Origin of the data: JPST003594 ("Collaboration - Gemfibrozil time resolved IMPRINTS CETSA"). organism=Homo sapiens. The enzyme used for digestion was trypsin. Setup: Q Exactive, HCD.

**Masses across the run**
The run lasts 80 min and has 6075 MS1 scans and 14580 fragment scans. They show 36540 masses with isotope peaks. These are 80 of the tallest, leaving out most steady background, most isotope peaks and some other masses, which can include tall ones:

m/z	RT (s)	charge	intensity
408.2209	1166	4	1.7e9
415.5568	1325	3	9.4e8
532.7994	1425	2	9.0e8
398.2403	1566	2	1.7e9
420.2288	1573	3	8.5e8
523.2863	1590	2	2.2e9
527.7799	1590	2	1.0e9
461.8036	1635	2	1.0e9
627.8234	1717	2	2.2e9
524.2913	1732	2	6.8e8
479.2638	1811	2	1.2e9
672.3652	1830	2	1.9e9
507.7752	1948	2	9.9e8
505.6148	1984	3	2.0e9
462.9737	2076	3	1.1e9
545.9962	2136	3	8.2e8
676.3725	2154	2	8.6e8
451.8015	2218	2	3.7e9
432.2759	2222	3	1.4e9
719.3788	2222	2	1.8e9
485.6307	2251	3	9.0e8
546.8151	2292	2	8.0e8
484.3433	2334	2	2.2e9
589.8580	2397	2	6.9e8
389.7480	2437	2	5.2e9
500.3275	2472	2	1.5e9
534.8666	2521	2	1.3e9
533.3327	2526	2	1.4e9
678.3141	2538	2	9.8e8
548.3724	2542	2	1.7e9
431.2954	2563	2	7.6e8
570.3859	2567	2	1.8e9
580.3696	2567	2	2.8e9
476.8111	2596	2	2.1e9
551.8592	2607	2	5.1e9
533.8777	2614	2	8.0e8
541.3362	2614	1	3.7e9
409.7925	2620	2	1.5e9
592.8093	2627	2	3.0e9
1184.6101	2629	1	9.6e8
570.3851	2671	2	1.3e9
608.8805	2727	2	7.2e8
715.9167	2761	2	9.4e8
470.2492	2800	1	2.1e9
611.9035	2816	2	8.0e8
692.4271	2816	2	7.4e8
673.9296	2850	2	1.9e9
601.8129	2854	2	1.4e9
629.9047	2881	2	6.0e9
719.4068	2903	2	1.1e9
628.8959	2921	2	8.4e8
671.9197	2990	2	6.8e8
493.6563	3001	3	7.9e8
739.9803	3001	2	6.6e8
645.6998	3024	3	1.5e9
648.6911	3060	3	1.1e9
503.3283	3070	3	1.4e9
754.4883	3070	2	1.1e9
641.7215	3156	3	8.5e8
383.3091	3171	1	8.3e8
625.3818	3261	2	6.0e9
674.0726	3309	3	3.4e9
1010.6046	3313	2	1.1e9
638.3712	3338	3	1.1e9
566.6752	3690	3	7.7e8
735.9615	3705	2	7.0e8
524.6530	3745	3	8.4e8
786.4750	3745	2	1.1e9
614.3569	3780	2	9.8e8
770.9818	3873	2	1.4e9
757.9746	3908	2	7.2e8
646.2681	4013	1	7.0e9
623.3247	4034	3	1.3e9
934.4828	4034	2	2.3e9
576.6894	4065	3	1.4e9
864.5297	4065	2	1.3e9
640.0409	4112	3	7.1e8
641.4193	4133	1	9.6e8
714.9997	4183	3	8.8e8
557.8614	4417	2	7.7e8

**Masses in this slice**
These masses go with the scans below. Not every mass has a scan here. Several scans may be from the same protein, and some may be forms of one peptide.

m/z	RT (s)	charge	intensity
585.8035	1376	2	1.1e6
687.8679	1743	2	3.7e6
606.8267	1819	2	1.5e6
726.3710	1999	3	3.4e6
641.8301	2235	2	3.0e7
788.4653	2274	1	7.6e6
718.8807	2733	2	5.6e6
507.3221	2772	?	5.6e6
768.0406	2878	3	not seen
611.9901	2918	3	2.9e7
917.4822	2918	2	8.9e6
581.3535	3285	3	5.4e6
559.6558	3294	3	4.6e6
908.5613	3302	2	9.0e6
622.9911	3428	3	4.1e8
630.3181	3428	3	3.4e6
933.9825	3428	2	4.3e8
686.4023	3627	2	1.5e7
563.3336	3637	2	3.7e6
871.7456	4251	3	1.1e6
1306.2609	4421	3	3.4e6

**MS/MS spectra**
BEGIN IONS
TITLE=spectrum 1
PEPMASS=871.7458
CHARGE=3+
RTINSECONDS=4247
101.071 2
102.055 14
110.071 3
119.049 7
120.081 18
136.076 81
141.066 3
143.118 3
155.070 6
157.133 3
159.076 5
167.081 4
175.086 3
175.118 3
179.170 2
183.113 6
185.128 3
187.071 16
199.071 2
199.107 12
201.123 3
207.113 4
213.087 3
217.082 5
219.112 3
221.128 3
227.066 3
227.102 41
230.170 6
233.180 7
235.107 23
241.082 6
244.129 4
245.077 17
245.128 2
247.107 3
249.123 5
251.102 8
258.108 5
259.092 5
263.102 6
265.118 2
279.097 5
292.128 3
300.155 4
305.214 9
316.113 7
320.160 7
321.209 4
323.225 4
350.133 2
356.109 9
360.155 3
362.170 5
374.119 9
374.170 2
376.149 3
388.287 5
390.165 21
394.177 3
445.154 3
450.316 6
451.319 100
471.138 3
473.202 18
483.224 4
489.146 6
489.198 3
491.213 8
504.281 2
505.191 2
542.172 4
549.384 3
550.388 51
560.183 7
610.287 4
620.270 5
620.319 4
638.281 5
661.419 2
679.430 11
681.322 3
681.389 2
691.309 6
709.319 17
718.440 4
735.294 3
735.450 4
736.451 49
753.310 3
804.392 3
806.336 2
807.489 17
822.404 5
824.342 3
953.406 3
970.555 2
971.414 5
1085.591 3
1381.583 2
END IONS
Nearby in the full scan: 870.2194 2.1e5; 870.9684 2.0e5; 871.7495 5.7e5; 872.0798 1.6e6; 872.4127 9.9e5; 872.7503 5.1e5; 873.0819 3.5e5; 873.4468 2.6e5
Top hit: DFPEYTFAIADEEDYAGEVK(tmtpro)
Conf.: 95%
Source protein: Protein disulfide-isomerase A4 (PDIA4, P13667)
Interpreted peaks:
m/z 102.055: imm E
m/z 120.081: imm F
m/z 136.076: imm Y
m/z 157.133: internal AI-CO
m/z 159.076: internal AD-CO
m/z 185.128: internal AI
m/z 187.071: internal AD
m/z 199.107: internal PE-CO
m/z 217.082: internal DE-CO
m/z 219.112: internal FA
m/z 221.128: internal TF-CO
m/z 227.066: internal DE-H2O
m/z 227.102: internal PE
m/z 235.107: a2
m/z 241.082: internal EE-H2O
m/z 245.077: internal DE
m/z 245.128: internal FP
m/z 247.107: internal YT-H2O
m/z 249.123: internal TF
m/z 251.102: internal DY-CO
m/z 258.108: internal AGE
m/z 259.092: internal EE
m/z 263.102: b2
m/z 265.118: internal YT
m/z 279.097: internal DY
m/z 292.128: internal YAG
m/z 300.155: internal IAD
m/z 305.214: tag ion
m/z 316.113: internal ADE
m/z 320.160: internal TFA
m/z 350.133: internal DYA
m/z 356.109: internal DEE-H2O
m/z 360.155: b3
m/z 374.119: internal DEE
m/z 374.170: internal FPE
m/z 390.165: internal PEY
m/z 445.154: internal ADEE
m/z 451.319: y1
m/z 483.224: internal YTFA
m/z 489.146: internal DEED
m/z 489.198: b4
m/z 491.213: internal PEYT
m/z 550.388: y2
m/z 638.281: internal PEYTF
m/z 661.419: y3-H2O
m/z 679.430: y3
m/z 709.319: internal PEYTFA
m/z 718.440: y4-H2O
m/z 735.294: b6-H2O
m/z 736.451: y4
m/z 753.310: b6
m/z 807.489: y5
m/z 953.406: b8-H2O
m/z 970.555: y6
m/z 971.414: b8
m/z 1381.583: b12-H2O

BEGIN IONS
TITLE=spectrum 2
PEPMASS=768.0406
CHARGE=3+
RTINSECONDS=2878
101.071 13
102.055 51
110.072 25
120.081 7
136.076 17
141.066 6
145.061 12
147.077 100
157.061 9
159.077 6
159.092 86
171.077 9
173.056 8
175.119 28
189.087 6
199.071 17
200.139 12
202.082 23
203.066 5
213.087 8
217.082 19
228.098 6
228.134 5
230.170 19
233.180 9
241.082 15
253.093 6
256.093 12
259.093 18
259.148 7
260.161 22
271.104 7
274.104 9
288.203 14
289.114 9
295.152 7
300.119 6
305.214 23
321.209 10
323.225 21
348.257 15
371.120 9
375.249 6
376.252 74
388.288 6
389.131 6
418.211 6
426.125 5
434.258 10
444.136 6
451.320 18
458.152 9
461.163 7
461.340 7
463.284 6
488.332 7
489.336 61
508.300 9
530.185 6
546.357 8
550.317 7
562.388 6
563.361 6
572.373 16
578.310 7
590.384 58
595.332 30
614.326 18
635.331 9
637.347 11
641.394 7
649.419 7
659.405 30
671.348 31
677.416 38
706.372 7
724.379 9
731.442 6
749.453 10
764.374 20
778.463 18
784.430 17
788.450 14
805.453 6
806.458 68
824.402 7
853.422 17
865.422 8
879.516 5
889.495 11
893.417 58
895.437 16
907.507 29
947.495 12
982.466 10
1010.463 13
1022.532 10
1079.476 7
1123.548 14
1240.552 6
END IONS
Top hit: (tmtpro)-SASSSEEEELYLGPSGPTR as its M+2 isotope
Conf.: 90%
Source protein: Biogenesis of lysosome-related organelles complex 1 subunit 3 (BLOC1S3, Q6QNY0)
Interpreted peaks:
m/z 102.055: imm E
m/z 136.076: imm Y
m/z 175.119: y1
m/z 305.214: tag ion
m/z 463.284: b2
m/z 550.317: b3
m/z 614.326: y6
m/z 637.347: b4
m/z 671.348: y7
m/z 706.372: b5-H2O
m/z 724.379: b5
m/z 784.430: y8
m/z 853.422: b6
m/z 947.495: y9
m/z 982.466: b7
m/z 1240.552: b9
Further peaks fit a co-eluting peptide: (tmtpro)-ESGGEEWVLDANDSPVHR, charge 3, m/z 767.71; its peaks: y4 508.300, b3 578.310, y5 595.332, b4 635.331, b5 764.374, y7 824.402, b6 893.417, y8 895.437, y9 1010.463, y10 1123.548

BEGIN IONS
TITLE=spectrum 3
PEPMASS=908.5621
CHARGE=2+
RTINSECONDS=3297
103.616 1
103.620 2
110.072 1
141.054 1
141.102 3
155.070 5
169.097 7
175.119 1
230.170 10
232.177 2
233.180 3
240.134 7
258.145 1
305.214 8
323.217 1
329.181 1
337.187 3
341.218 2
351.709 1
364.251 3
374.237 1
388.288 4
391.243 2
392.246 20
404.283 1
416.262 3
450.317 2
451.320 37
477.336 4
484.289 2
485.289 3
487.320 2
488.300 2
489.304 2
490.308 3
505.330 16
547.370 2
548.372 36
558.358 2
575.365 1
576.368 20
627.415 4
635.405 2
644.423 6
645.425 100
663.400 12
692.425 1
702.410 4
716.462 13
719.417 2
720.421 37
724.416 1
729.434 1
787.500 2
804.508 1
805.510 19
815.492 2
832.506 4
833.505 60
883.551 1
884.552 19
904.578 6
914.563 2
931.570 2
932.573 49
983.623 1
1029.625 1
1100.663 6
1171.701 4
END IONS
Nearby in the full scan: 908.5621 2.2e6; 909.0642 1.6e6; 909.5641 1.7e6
Top hit: (tmtpro)-SLASGLVPAAPPK(tmtpro)
Conf.: 99%
Source protein: Microtubule-associated protein 4 (MAP4, P27816)
Interpreted peaks:
m/z 141.102: internal PA-CO
m/z 169.097: internal PA
m/z 240.134: internal PAA
m/z 258.145: internal SGL
m/z 305.214: tag ion
m/z 329.181: internal LASG
m/z 337.187: internal PAAP
m/z 364.251: a1
m/z 392.246: b1
m/z 451.320: y1
m/z 477.336: a2
m/z 487.320: b2-H2O
m/z 505.330: b2
m/z 548.372: y2
m/z 558.358: b3-H2O
m/z 576.368: b3
m/z 627.415: y3-H2O
m/z 635.405: a4
m/z 645.425: y3
m/z 663.400: b4
m/z 692.425: a5
m/z 702.410: b5-H2O
m/z 716.462: y4
m/z 720.421: b5
m/z 787.500: y5
m/z 805.510: a6
m/z 815.492: b6-H2O
m/z 833.505: b6
m/z 884.552: y6
m/z 904.578: a7
m/z 914.563: b7-H2O
m/z 932.573: b7
m/z 983.623: y7
m/z 1029.625: b8
m/z 1100.663: b9
m/z 1171.701: b10

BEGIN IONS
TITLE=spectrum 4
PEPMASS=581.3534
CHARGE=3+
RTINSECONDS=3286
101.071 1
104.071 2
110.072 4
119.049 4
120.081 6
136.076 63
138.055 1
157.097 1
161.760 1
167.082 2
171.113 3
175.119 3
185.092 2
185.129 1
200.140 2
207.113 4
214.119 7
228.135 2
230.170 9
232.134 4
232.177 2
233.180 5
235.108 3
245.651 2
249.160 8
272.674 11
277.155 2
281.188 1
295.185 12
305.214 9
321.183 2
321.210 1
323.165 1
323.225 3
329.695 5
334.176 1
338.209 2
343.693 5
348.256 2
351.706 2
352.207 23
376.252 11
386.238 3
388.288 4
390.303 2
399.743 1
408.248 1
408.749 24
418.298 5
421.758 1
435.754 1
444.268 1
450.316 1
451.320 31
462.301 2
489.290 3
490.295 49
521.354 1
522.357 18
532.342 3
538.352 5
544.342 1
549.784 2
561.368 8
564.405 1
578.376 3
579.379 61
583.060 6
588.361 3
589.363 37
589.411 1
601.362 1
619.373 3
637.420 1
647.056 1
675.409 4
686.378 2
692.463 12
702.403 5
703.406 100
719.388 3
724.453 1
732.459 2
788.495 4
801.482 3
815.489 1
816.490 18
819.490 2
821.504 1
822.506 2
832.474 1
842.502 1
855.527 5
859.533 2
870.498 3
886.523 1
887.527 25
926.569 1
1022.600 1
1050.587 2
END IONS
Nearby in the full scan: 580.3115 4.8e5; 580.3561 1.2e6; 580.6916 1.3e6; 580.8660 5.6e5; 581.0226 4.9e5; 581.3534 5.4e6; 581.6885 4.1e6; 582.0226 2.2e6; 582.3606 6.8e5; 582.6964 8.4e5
Top hit: (tmtpro)-ANVNLAYLGAK(tmtpro)
Conf.: 99%
Source protein: RNA-binding protein 24 (RBM24, Q9BX46) (or a close relative)
Interpreted peaks:
m/z 136.076: imm Y
m/z 171.113: internal LG
m/z 185.129: internal LA
m/z 200.140: internal NL-CO
m/z 207.113: internal AY-CO
m/z 214.119: internal NV
m/z 228.135: internal NL
m/z 235.108: internal AY
m/z 249.160: internal YL-CO
m/z 277.155: internal YL
m/z 305.214: tag ion
m/z 334.176: internal YLG
m/z 348.256: a1
m/z 376.252: b1
m/z 451.320: y1
m/z 462.301: a2
m/z 490.295: b2
m/z 522.357: y2
m/z 561.368: a3
m/z 579.379: y3
m/z 589.363: b3
m/z 675.409: a4
m/z 686.378: b4-NH3
m/z 692.463: y4
m/z 703.406: b4
m/z 788.495: a5
m/z 816.490: b5
m/z 855.527: y5
m/z 859.533: a6
m/z 870.498: b6-NH3
m/z 887.527: b6
m/z 926.569: y6
m/z 1022.600: a7
m/z 1050.587: b7

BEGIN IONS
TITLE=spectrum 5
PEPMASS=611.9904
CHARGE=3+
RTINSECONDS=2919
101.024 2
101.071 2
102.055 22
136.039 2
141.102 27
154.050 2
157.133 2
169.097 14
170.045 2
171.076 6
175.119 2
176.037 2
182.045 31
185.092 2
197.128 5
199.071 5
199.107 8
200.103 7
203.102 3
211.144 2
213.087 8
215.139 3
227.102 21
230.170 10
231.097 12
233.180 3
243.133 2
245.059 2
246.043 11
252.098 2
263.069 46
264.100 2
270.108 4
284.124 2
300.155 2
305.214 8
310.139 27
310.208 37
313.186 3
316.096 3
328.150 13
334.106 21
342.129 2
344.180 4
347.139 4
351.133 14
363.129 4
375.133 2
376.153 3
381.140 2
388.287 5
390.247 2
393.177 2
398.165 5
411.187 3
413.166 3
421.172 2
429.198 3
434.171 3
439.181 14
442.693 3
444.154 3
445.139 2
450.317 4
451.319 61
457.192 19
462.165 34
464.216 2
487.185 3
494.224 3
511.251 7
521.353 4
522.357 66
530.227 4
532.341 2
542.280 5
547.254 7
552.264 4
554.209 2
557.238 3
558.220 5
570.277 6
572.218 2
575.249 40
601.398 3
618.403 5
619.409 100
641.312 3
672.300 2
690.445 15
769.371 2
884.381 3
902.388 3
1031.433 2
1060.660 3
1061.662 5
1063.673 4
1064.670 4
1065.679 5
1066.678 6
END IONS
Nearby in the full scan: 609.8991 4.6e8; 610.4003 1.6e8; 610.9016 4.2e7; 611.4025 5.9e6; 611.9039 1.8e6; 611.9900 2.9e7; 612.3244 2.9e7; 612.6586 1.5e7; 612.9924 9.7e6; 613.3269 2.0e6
Top hit: DM(ox)AQLPETEIAPAK(tmtpro)
Conf.: 99%
Source protein: Microtubule-associated protein 4 (MAP4, P27816)
Interpreted peaks:
m/z 101.071: imm Q
m/z 102.055: imm E
m/z 141.102: internal AP-CO
m/z 169.097: internal AP
m/z 199.071: b2-CH4SO
m/z 199.107: internal PE-CO
m/z 200.103: internal AQ
m/z 203.102: internal ET-CO
m/z 211.144: internal LP
m/z 213.087: internal ET-H2O
m/z 215.139: internal EI-CO
m/z 227.102: internal PE
m/z 231.097: internal ET
m/z 243.133: internal EI
m/z 245.059: b2-H2O
m/z 263.069: b2
m/z 270.108: b3-CH4SO
m/z 305.214: tag ion
m/z 310.139: internal PET-H2O
m/z 310.208: y3++
m/z 313.186: internal AQL
m/z 316.096: b3-H2O
m/z 328.150: internal PET
m/z 334.106: b3
m/z 344.180: internal TEI
m/z 347.139: internal M(ox)AQ
m/z 398.165: b4-CH4SO
m/z 434.171: a4
m/z 444.154: b4-H2O
m/z 445.139: b4-NH3
m/z 451.319: y1
m/z 457.192: internal PETE
m/z 462.165: b4
m/z 511.251: b5-CH4SO
m/z 522.357: y2
m/z 547.254: a5
m/z 557.238: b5-H2O
m/z 558.220: b5-NH3
m/z 570.277: internal PETEI
m/z 575.249: b5
m/z 601.398: y3-H2O
m/z 619.409: y3
m/z 641.312: internal PETEIA
m/z 672.300: b6
m/z 690.445: y4
m/z 884.381: b8-H2O
m/z 902.388: b8
m/z 1031.433: b9

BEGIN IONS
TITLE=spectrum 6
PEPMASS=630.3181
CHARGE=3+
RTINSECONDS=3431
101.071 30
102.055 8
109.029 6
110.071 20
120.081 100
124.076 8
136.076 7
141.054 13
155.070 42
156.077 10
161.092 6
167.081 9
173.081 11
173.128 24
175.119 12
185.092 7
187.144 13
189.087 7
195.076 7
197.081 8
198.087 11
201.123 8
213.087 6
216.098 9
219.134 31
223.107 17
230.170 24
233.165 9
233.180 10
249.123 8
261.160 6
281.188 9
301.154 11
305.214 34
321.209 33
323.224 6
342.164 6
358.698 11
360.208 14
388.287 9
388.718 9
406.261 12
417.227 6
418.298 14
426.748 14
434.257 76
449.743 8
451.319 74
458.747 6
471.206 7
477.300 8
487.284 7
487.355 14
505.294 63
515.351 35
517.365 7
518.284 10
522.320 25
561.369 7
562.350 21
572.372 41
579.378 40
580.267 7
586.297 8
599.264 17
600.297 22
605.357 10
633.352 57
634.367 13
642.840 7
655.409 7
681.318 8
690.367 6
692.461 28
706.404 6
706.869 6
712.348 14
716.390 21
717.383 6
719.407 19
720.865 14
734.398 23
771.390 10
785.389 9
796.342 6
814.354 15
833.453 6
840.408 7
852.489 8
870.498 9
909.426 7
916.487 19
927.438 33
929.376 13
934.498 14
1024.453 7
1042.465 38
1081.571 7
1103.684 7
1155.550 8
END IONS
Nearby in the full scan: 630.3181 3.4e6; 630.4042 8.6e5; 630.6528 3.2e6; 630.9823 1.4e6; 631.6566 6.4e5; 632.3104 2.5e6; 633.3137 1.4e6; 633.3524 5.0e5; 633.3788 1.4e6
Top hit: (tmtpro)-EAQTLDSQIQETSI and a sodium ion in place of a proton (+21.982 Da), position not fixed by the fragments
Conf.: 90%
Source protein: Microtubule-associated protein 4 (MAP4, P27816)
Interpreted peaks:
m/z 101.071: imm Q
m/z 102.055: imm E
m/z 201.123: y2-H2O
m/z 219.134: y2
m/z 305.214: tag ion
m/z 406.261: a1
m/z 434.257: b1
m/z 471.206: y4
m/z 477.300: a2
m/z 487.284: b2-H2O
m/z 505.294: b2
m/z 599.264: y5
m/z 605.357: a3
m/z 633.352: b3
m/z 706.404: a4
m/z 712.348: y6
m/z 716.390: b4-H2O
m/z 734.398: b4
m/z 840.408: y7
m/z 909.426: y8-H2O
m/z 927.438: y8
m/z 1024.453: y9-H2O
m/z 1042.465: y9
m/z 1155.550: y10

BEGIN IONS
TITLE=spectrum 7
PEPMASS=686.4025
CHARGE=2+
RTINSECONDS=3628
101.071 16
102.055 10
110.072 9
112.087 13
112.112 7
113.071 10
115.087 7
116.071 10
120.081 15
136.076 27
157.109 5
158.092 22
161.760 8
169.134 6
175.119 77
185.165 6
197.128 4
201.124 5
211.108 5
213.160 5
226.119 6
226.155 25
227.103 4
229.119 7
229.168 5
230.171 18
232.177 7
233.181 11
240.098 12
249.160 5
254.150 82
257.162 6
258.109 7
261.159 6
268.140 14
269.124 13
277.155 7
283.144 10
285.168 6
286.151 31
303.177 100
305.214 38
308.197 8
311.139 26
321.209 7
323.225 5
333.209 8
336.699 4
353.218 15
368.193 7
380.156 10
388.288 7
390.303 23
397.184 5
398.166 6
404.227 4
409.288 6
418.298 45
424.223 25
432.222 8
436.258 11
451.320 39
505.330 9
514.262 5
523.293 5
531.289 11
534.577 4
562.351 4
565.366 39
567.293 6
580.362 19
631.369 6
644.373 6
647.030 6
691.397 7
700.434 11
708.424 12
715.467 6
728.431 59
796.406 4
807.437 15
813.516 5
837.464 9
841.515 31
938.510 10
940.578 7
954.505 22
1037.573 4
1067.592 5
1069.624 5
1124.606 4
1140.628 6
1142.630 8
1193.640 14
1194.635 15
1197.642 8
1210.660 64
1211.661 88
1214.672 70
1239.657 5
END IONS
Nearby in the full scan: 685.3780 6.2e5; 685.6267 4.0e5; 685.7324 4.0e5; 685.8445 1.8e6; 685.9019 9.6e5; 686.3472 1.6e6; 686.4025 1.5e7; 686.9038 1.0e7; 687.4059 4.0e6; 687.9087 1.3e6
Top hit: (tmtpro)-IFYIVEQR
Conf.: 99%
Source protein: Histidine--tRNA ligase, mitochondrial (HARS2, P49590)
Interpreted peaks:
m/z 101.071: imm Q
m/z 102.055: imm E
m/z 112.087: imm R-NH3
m/z 120.081: imm F
m/z 136.076: imm Y
m/z 157.109: y1-H2O
m/z 158.092: y1-NH3
m/z 175.119: y1
m/z 285.168: y2-H2O
m/z 286.151: y2-NH3
m/z 303.177: y2
m/z 305.214: tag ion
m/z 390.303: a1
m/z 418.298: b1
m/z 424.223: internal FYI
m/z 432.222: y3
m/z 514.262: y4-NH3
m/z 523.293: internal FYIV
m/z 531.289: y4
m/z 565.366: b2
m/z 644.373: y5
m/z 700.434: a3
m/z 728.431: b3
m/z 807.437: y6
m/z 813.516: a4
m/z 841.515: b4
m/z 940.578: b5
m/z 954.505: y7
m/z 1069.624: b6

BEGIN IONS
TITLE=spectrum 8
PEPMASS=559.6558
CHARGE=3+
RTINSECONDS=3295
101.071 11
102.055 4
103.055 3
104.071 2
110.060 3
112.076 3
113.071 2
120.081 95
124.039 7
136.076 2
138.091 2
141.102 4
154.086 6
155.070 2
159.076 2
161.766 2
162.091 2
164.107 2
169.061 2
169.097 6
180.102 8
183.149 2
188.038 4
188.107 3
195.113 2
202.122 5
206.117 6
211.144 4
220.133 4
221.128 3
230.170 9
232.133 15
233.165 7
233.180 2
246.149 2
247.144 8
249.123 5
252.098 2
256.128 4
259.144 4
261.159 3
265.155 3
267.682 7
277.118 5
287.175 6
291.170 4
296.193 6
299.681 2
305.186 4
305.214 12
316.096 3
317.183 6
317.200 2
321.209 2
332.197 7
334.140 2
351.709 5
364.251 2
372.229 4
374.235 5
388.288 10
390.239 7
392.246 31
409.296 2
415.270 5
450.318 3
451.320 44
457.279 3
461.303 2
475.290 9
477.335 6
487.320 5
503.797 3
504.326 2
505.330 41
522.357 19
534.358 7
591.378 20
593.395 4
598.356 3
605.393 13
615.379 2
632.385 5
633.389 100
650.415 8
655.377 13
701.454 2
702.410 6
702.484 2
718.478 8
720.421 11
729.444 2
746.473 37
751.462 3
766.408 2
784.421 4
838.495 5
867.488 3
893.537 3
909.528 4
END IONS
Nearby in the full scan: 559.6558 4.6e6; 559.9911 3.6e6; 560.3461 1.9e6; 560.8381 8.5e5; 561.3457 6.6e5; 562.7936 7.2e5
Top hit: (tmtpro)-SLQLFEGM(ox)K(tmtpro)
Conf.: 99%
Source protein: Branched-chain-amino-acid aminotransferase, mitochondrial (BCAT2, O15382)
Interpreted peaks:
m/z 101.071: imm Q
m/z 102.055: imm E
m/z 120.081: imm F
m/z 233.165: internal LF-CO
m/z 249.123: internal FE-CO
m/z 261.159: internal LF
m/z 267.682: y2-CH4SO++
m/z 277.118: internal FE
m/z 291.170: y2-NH3++
m/z 299.681: y2++
m/z 305.214: tag ion
m/z 334.140: internal FEG
m/z 364.251: a1
m/z 392.246: b1
m/z 451.320: y1
m/z 477.335: a2
m/z 487.320: b2-H2O
m/z 505.330: b2
m/z 534.358: y2-CH4SO
m/z 591.378: y3-CH4SO
m/z 598.356: y2
m/z 605.393: a3
m/z 615.379: b3-H2O
m/z 633.389: b3
m/z 655.377: y3
m/z 718.478: a4
m/z 720.421: y4-CH4SO
m/z 729.444: b4-NH3
m/z 746.473: b4
m/z 766.408: y4-H2O
m/z 784.421: y4
m/z 867.488: y5-CH4SO
m/z 893.537: b5

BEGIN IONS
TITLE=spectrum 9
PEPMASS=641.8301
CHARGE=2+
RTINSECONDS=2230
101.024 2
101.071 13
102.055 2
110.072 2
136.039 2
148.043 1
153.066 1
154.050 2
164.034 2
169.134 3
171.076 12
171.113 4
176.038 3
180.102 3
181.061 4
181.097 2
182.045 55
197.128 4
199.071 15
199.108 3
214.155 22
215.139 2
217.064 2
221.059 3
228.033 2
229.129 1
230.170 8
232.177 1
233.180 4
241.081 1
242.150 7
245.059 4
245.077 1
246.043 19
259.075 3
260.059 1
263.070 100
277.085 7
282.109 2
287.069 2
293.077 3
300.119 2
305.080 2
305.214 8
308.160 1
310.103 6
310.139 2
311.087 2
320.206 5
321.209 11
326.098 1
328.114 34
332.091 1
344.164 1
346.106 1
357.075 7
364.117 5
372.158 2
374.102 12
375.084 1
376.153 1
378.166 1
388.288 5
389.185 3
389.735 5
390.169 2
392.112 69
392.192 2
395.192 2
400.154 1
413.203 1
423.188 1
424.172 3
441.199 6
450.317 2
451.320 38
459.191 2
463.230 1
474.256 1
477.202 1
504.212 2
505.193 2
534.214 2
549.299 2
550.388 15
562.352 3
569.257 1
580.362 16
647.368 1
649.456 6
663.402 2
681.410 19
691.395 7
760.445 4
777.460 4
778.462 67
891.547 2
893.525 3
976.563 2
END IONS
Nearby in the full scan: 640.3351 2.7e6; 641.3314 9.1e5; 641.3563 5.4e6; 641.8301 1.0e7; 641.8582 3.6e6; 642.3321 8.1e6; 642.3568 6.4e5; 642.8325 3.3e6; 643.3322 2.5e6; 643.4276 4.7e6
Top hit: DM(ox)ELPTEK(tmtpro)
Conf.: 99%
Source protein: Microtubule-associated protein 4 (MAP4, P27816)
Interpreted peaks:
m/z 102.055: imm E
m/z 171.113: internal PT-CO
m/z 181.097: internal PT-H2O
m/z 199.071: b2-CH4SO
m/z 199.108: internal PT
m/z 245.059: b2-H2O
m/z 259.075: internal M(ox)E-H2O
m/z 263.070: b2
m/z 277.085: internal M(ox)E
m/z 305.214: tag ion
m/z 328.114: b3-CH4SO
m/z 364.117: a3
m/z 372.158: internal M(ox)EL-H2O
m/z 374.102: b3-H2O
m/z 389.735: y4++
m/z 390.169: internal M(ox)EL
m/z 392.112: b3
m/z 441.199: b4-CH4SO
m/z 451.320: y1
m/z 477.202: a4
m/z 505.193: b4
m/z 562.352: y2-H2O
m/z 580.362: y2
m/z 663.402: y3-H2O
m/z 681.410: y3
m/z 760.445: y4-H2O
m/z 778.462: y4
m/z 891.547: y5

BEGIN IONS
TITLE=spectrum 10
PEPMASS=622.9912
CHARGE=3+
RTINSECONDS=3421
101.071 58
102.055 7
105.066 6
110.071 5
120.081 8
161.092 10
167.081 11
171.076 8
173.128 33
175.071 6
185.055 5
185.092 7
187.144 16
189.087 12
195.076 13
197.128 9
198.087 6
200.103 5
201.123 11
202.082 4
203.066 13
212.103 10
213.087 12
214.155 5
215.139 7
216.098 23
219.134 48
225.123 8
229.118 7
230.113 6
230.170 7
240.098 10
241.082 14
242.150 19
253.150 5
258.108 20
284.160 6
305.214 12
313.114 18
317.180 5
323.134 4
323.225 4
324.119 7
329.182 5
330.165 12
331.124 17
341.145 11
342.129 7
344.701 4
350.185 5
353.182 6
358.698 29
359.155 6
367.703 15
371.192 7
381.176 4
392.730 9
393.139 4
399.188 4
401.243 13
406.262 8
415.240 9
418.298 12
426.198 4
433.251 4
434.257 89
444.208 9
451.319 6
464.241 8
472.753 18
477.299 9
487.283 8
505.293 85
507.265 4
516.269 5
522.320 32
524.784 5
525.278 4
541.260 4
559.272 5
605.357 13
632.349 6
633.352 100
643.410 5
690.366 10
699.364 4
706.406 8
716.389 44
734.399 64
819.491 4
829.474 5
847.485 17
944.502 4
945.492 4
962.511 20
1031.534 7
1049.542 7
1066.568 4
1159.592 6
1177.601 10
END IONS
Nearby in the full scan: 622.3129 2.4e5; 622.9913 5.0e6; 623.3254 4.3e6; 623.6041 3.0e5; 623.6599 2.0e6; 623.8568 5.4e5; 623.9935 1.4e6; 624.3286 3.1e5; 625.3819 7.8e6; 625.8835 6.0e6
Compared with scan 6, the neutral mass is about 21.98 Da lighter. Recurring here: scan 6's b1, b2, b3, b4 and y2. Moved by the same mass: that scan's y6 to 690.366.
Top hit: (tmtpro)-EAQTLDSQIQETSI
Conf.: 99%
Source protein: Microtubule-associated protein 4 (MAP4, P27816)
Interpreted peaks:
m/z 101.071: imm Q
m/z 102.055: imm E
m/z 161.092: internal TS-CO
m/z 171.076: internal TS-H2O
m/z 175.071: internal DS-CO
m/z 185.055: internal DS-H2O
m/z 187.144: internal TL-CO
m/z 189.087: internal TS
m/z 197.128: internal TL-H2O
m/z 198.087: internal SQ-H2O
m/z 200.103: internal AQ
m/z 201.123: y2-H2O
m/z 203.066: internal DS
m/z 212.103: internal QT-H2O
m/z 214.155: internal QI-CO
m/z 215.139: internal TL
m/z 216.098: internal SQ
m/z 219.134: y2
m/z 229.118: internal LD
m/z 230.113: internal QT
m/z 240.098: internal QE-H2O
m/z 242.150: internal QI
m/z 258.108: internal QE
m/z 305.214: tag ion
m/z 313.114: internal DSQ-H2O
m/z 329.182: internal SQI
m/z 330.165: internal TLD
m/z 331.124: internal DSQ
m/z 341.145: internal QET-H2O
m/z 353.182: internal IQE-H2O
m/z 359.155: internal QET
m/z 371.192: internal IQE
m/z 406.262: a1
m/z 434.257: b1
m/z 444.208: internal LDSQ
m/z 477.299: a2
m/z 487.283: b2-H2O
m/z 505.293: b2
m/z 559.272: y5-H2O
m/z 605.357: a3
m/z 633.352: b3
m/z 690.366: y6
m/z 706.406: a4
m/z 716.389: b4-H2O
m/z 734.399: b4
m/z 819.491: a5
m/z 829.474: b5-H2O
m/z 847.485: b5
m/z 944.502: b6-H2O
m/z 945.492: b6-NH3
m/z 962.511: b6
m/z 1031.534: b7-H2O
m/z 1049.542: b7
m/z 1159.592: b8-H2O
m/z 1177.601: b8

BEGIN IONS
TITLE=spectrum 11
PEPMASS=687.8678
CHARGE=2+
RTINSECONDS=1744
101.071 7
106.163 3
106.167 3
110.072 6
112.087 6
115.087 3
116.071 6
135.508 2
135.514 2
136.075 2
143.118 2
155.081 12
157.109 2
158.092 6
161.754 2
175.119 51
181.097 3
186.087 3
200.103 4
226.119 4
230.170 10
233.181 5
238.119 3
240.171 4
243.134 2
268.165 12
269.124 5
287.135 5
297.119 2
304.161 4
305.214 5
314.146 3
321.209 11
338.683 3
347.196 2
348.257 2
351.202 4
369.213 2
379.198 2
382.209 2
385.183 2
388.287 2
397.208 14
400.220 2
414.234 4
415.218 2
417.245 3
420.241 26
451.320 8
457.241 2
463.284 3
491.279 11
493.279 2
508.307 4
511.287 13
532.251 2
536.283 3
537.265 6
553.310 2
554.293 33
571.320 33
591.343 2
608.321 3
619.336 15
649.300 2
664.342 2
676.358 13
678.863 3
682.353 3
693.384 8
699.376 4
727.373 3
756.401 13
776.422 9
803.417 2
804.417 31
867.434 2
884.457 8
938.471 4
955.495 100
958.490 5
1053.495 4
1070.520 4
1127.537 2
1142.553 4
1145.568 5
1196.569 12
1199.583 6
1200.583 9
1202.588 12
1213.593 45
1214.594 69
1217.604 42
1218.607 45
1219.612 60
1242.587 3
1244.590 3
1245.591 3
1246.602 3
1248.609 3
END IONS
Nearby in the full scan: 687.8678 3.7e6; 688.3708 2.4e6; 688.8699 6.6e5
Top hit: (tmtpro)-DAQGQPGLER
Conf.: 99%
Source protein: Protein transport protein Sec16A (SEC16A, O15027)
Interpreted peaks:
m/z 101.071: imm Q
m/z 112.087: imm R-NH3
m/z 155.081: internal PG
m/z 157.109: y1-H2O
m/z 158.092: y1-NH3
m/z 175.119: y1
m/z 186.087: internal QG
m/z 200.103: internal AQ
m/z 226.119: internal QP
m/z 243.134: internal LE
m/z 268.165: internal PGL
m/z 287.135: y2-NH3
m/z 304.161: y2
m/z 305.214: tag ion
m/z 314.146: internal QGQ
m/z 385.183: internal AQGQ
m/z 397.208: internal PGLE
m/z 400.220: y3-NH3
m/z 417.245: y3
m/z 420.241: b1
m/z 457.241: y4-NH3
m/z 463.284: a2
m/z 491.279: b2
m/z 553.310: y5-H2O
m/z 554.293: y5-NH3
m/z 571.320: y5
m/z 591.343: a3
m/z 619.336: b3
m/z 676.358: b4
m/z 678.863: parent-H2O++
m/z 682.353: y6-NH3
m/z 699.376: y6
m/z 756.401: y7
m/z 776.422: a5
m/z 804.417: b5
m/z 867.434: y8-NH3
m/z 884.457: y8
m/z 938.471: y9-NH3
m/z 955.495: y9
m/z 958.490: b7

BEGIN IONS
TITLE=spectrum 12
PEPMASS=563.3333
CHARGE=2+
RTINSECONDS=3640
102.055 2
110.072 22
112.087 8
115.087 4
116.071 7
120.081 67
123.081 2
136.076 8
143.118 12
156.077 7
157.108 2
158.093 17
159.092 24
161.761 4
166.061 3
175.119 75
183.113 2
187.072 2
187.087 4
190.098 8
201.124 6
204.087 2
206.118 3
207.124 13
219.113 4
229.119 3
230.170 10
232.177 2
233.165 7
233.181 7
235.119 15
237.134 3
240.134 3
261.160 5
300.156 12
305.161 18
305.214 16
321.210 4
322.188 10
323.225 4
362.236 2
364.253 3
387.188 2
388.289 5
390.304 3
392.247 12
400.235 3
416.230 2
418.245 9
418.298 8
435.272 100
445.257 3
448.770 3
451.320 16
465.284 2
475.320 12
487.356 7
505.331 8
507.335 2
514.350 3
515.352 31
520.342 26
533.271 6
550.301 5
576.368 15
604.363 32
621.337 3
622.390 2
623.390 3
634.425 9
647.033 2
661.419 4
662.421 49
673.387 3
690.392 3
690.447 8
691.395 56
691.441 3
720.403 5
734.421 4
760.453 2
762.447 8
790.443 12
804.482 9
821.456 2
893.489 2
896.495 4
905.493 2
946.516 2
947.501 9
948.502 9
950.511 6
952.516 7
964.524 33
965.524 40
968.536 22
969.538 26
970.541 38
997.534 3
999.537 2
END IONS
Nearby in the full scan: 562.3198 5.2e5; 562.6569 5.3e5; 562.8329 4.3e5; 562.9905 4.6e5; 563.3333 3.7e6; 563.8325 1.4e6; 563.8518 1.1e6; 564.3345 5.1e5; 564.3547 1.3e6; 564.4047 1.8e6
Top hit: (tmtpro)-SLADLFR
Conf.: 99%
Source protein: Transforming acidic coiled-coil-containing protein 2 (TACC2, O95359)
Interpreted peaks:
m/z 112.087: imm R-NH3
m/z 120.081: imm F
m/z 157.108: y1-H2O
m/z 158.093: y1-NH3
m/z 175.119: y1
m/z 300.156: internal LAD
m/z 305.161: y2-NH3
m/z 305.214: tag ion
m/z 322.188: y2
m/z 364.253: a1
m/z 392.247: b1
m/z 418.245: y3-NH3
m/z 435.272: y3
m/z 505.331: b2
m/z 533.271: y4-NH3
m/z 550.301: y4
m/z 576.368: b3
m/z 621.337: y5
m/z 673.387: b4-H2O
m/z 691.395: b4
m/z 734.421: y6
m/z 804.482: b5

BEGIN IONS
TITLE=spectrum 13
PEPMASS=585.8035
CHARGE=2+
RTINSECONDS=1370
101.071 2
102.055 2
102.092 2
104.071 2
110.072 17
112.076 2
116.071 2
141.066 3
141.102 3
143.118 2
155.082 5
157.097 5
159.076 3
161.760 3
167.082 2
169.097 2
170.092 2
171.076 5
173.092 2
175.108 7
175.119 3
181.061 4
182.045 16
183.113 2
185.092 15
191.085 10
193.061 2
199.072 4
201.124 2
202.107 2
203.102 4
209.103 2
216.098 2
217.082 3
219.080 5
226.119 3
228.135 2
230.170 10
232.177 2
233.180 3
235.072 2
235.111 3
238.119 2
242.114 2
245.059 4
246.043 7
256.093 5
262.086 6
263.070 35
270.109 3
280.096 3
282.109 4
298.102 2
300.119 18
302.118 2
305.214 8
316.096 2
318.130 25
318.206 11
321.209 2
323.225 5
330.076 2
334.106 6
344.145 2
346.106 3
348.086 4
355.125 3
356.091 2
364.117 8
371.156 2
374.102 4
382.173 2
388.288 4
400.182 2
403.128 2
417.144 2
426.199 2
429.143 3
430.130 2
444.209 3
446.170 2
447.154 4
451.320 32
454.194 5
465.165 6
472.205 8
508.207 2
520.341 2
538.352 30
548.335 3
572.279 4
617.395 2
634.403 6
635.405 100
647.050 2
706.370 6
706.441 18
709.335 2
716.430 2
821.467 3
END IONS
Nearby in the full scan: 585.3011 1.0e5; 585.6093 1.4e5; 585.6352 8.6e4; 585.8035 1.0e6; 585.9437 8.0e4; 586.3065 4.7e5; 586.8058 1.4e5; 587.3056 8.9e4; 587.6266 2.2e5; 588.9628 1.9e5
Top hit: TTDM(ox)APSK(tmtpro)
Conf.: 99%
Source protein: Microtubule-associated protein 4 (MAP4, P27816)
Interpreted peaks:
m/z 141.102: internal AP-CO
m/z 169.097: internal AP
m/z 175.108: a2
m/z 185.092: b2-H2O
m/z 191.085: internal M(ox)A-CO
m/z 199.072: internal TD-H2O
m/z 203.102: b2
m/z 217.082: internal TD
m/z 219.080: internal M(ox)A
m/z 263.070: internal DM(ox)
m/z 300.119: b3-H2O
m/z 305.214: tag ion
m/z 318.130: b3
m/z 334.106: internal DM(ox)A
m/z 346.106: internal TDM(ox)-H2O
m/z 364.117: internal TDM(ox)
m/z 447.154: b4-H2O
m/z 451.320: y1
m/z 465.165: b4
m/z 472.205: b5-CH4SO
m/z 520.341: y2-H2O
m/z 538.352: y2
m/z 617.395: y3-H2O
m/z 635.405: y3
m/z 706.441: y4

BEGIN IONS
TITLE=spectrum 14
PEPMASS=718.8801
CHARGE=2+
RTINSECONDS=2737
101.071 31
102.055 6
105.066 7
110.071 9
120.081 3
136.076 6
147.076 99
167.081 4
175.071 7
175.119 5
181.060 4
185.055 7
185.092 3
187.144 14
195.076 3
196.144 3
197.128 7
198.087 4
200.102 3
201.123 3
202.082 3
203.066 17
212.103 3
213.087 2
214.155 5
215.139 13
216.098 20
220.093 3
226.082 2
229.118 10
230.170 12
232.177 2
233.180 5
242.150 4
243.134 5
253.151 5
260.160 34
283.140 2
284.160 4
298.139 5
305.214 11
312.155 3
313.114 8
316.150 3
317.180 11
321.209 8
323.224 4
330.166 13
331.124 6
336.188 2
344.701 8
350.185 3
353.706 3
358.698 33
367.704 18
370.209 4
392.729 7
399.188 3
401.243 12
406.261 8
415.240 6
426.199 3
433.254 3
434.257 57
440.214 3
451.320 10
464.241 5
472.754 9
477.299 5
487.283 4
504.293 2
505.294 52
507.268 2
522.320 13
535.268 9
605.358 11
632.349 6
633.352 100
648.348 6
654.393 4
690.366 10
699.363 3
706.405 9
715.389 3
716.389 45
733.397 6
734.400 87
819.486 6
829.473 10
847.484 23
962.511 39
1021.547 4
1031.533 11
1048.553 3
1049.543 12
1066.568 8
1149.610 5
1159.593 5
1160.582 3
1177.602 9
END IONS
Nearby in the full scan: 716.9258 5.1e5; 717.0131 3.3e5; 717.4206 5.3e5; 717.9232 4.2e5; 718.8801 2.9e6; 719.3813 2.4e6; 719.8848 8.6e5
Compared with scan 10, this peptide measures about 430.21 Da lighter. The peaks in common include that scan's b1, b2, b3, b4, b5, b6, b7 and b8. Moved by the same mass: scan 10's y6 to 260.160 (y2 here).
Top hit: (tmtpro)-EAQTLDSQIQ
Conf.: 99%
Source protein: Microtubule-associated protein 4 (MAP4, P27816)
Interpreted peaks:
m/z 101.071: imm Q
m/z 102.055: imm E
m/z 147.076: y1
m/z 175.071: internal DS-CO
m/z 185.055: internal DS-H2O
m/z 187.144: internal TL-CO
m/z 197.128: internal TL-H2O
m/z 198.087: internal SQ-H2O
m/z 200.102: internal AQ
m/z 201.123: internal LD-CO
m/z 203.066: internal DS
m/z 215.139: internal TL
m/z 216.098: internal SQ
m/z 229.118: internal LD
m/z 242.150: y2-H2O
m/z 243.134: y2-NH3
m/z 260.160: y2
m/z 298.139: internal LDS-H2O
m/z 305.214: tag ion
m/z 312.155: internal TLD-H2O
m/z 313.114: internal DSQ-H2O
m/z 316.150: internal LDS
m/z 330.166: internal TLD
m/z 331.124: internal DSQ
m/z 370.209: y3-H2O
m/z 406.261: a1
m/z 434.257: b1
m/z 477.299: a2
m/z 487.283: b2-H2O
m/z 505.294: b2
m/z 605.358: a3
m/z 633.352: b3
m/z 706.405: a4
m/z 716.389: b4-H2O
m/z 734.400: b4
m/z 819.486: a5
m/z 829.473: b5-H2O
m/z 847.484: b5
m/z 962.511: b6
m/z 1021.547: a7
m/z 1031.533: b7-H2O
m/z 1049.543: b7
m/z 1149.610: a8
m/z 1159.593: b8-H2O
m/z 1160.582: b8-NH3
m/z 1177.602: b8

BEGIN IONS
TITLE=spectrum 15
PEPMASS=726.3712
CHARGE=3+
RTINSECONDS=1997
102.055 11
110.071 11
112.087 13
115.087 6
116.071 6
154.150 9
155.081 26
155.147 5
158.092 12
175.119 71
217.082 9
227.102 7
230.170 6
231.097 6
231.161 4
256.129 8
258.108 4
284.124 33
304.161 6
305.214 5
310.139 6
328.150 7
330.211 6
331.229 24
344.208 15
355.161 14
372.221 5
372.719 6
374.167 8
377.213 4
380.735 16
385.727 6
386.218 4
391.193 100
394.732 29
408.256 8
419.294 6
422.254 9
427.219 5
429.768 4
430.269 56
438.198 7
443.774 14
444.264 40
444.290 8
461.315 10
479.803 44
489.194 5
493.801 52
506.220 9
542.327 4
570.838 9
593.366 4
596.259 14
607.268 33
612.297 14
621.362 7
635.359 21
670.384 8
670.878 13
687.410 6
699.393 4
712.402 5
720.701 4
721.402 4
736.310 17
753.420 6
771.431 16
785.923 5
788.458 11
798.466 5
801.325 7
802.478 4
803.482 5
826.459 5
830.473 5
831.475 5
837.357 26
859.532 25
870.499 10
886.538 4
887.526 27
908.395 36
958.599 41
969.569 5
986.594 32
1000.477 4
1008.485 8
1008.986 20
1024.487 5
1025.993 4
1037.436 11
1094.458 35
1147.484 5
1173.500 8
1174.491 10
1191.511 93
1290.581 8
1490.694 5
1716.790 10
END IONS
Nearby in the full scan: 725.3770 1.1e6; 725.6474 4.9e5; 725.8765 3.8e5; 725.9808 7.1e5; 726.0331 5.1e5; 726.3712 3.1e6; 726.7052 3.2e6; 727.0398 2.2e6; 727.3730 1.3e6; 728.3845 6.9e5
Top hit: (tmtpro)-RPETVVPGEATETDSER
Conf.: 99%
Source protein: Biogenesis of lysosome-related organelles complex 1 subunit 3 (BLOC1S3, Q6QNY0)
Interpreted peaks:
m/z 102.055: imm E
m/z 112.087: imm R-NH3
m/z 155.081: internal PG
m/z 158.092: y1-NH3
m/z 175.119: y1
m/z 217.082: internal TD
m/z 227.102: internal PE
m/z 231.097: internal ET
m/z 231.161: b1++
m/z 258.108: internal GEA
m/z 284.124: internal PGE
m/z 304.161: y2
m/z 305.214: tag ion
m/z 310.139: internal PET-H2O
m/z 328.150: internal PET
m/z 344.208: b3++
m/z 355.161: internal PGEA
m/z 374.167: y3-NH3
m/z 385.727: b4-H2O++
m/z 386.218: b4-NH3++
m/z 391.193: y3
m/z 394.732: b4++
m/z 427.219: internal PETV
m/z 444.264: b5++
m/z 461.315: b1
m/z 489.194: y4-NH3
m/z 493.801: b6++
m/z 506.220: y4
m/z 542.327: b7++
m/z 570.838: b8++
m/z 596.259: y11++
m/z 607.268: y5
m/z 635.359: b9++
m/z 670.384: b3-NH3
m/z 670.878: b10++
m/z 687.410: b3
m/z 712.402: b11-H2O++
m/z 720.701: parent-NH3+++
m/z 721.402: b11++
m/z 736.310: y6
m/z 771.431: b4-NH3
m/z 785.923: b12++
m/z 788.458: b4
m/z 837.357: y7
m/z 859.532: a5
m/z 870.499: b5-NH3
m/z 887.526: b5
m/z 908.395: y8
m/z 958.599: a6
m/z 969.569: b6-NH3
m/z 986.594: b6
m/z 1037.436: y9
m/z 1094.458: y10
m/z 1173.500: y11-H2O
m/z 1174.491: y11-NH3
m/z 1191.511: y11
m/z 1290.581: y12
m/z 1490.694: y14
m/z 1716.790: y16

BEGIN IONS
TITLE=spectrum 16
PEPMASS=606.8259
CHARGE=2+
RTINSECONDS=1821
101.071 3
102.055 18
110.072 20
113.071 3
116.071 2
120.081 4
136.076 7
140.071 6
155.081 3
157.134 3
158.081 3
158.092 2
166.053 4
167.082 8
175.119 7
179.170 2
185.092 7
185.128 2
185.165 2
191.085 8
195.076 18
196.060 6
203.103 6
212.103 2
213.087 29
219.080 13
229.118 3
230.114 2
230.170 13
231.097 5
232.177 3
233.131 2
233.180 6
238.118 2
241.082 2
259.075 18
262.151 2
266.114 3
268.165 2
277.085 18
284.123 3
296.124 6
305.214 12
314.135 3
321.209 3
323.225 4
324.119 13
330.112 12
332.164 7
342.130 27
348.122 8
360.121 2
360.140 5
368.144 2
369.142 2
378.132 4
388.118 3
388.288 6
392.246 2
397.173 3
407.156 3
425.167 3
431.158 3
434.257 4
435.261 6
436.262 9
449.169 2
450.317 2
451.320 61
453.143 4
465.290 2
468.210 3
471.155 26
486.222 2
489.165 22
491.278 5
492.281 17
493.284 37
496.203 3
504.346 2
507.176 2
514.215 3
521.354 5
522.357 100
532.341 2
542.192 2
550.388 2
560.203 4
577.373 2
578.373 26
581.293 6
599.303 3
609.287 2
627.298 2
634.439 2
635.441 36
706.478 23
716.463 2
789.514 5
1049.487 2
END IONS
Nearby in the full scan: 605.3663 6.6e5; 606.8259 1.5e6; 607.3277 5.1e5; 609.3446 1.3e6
Top hit: ETEM(ox)ALAK(tmtpro)
Conf.: 99%
Source protein: Microtubule-associated protein 4 (MAP4, P27816)
Interpreted peaks:
m/z 102.055: a1
m/z 157.134: internal AL-CO
m/z 185.128: internal AL
m/z 191.085: internal M(ox)A-CO
m/z 203.103: a2
m/z 213.087: b2-H2O
m/z 219.080: internal M(ox)A
m/z 231.097: b2
m/z 259.075: internal EM(ox)-H2O
m/z 277.085: internal EM(ox)
m/z 305.214: tag ion
m/z 330.112: internal EM(ox)A-H2O
m/z 332.164: internal M(ox)AL
m/z 342.130: b3-H2O
m/z 348.122: internal EM(ox)A
m/z 360.121: internal TEM(ox)-H2O
m/z 360.140: b3
m/z 378.132: internal TEM(ox)
m/z 449.169: internal TEM(ox)A
m/z 451.320: y1
m/z 489.165: b4-H2O
m/z 504.346: y2-H2O
m/z 507.176: b4
m/z 514.215: b5-CH4SO
m/z 522.357: y2
m/z 560.203: b5-H2O
m/z 627.298: b6-CH4SO
m/z 635.441: y3
m/z 706.478: y4
m/z 789.514: y5-CH4SO

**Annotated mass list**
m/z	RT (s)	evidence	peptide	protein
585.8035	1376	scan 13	TTDM(ox)APSK(tmtpro)	MAP4
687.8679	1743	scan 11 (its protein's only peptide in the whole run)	(tmtpro)-DAQGQPGLER	SEC16A (rests on one peptide)
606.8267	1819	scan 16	ETEM(ox)ALAK(tmtpro)	MAP4
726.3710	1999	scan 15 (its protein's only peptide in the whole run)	(tmtpro)-RPETVVPGEATETDSER	BLOC1S3 (rests on one peptide)
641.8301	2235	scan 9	DM(ox)ELPTEK(tmtpro)	MAP4
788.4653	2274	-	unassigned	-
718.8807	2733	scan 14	(tmtpro)-EAQTLDSQIQ	MAP4
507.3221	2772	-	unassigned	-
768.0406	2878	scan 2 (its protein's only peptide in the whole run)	(tmtpro)-SASSSEEEELYLGPSGPTR as its M+2 isotope	BLOC1S3 (rests on one peptide)
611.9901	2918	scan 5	DM(ox)AQLPETEIAPAK(tmtpro)	MAP4
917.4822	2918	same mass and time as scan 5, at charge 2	DM(ox)AQLPETEIAPAK(tmtpro)	MAP4
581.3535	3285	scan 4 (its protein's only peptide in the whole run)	(tmtpro)-ANVNLAYLGAK(tmtpro)	RBM24 (or a close relative) (rests on one peptide)
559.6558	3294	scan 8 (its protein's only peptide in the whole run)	(tmtpro)-SLQLFEGM(ox)K(tmtpro)	BCAT2 (rests on one peptide)
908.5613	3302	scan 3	(tmtpro)-SLASGLVPAAPPK(tmtpro)	MAP4
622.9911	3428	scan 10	(tmtpro)-EAQTLDSQIQETSI	MAP4
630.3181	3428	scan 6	(tmtpro)-EAQTLDSQIQETSI, carrying a sodium ion in place of a proton (+21.982 Da) at an undetermined site	MAP4
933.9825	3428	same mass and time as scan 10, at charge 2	(tmtpro)-EAQTLDSQIQETSI	MAP4
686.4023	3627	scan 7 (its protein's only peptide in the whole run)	(tmtpro)-IFYIVEQR	HARS2 (rests on one peptide)
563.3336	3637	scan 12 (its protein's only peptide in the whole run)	(tmtpro)-SLADLFR	TACC2 (rests on one peptide)
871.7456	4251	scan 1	DFPEYTFAIADEEDYAGEVK(tmtpro)	PDIA4
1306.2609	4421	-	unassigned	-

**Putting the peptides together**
- Scans 2 and 15: 2 peptides of Biogenesis of lysosome-related organelles complex 1 subunit 3 (BLOC1S3, Q6QNY0). These scans cover residues 13-48 of its 202 residues.
- Scans 3, 5, 6, 9, 10, 13, 14 and 16: 7 peptides of Microtubule-associated protein 4 (MAP4, P27816). These scans cover residues 247-262, 305-312, 477-490, 742-754 and 1139-1152 of its 1152 residues.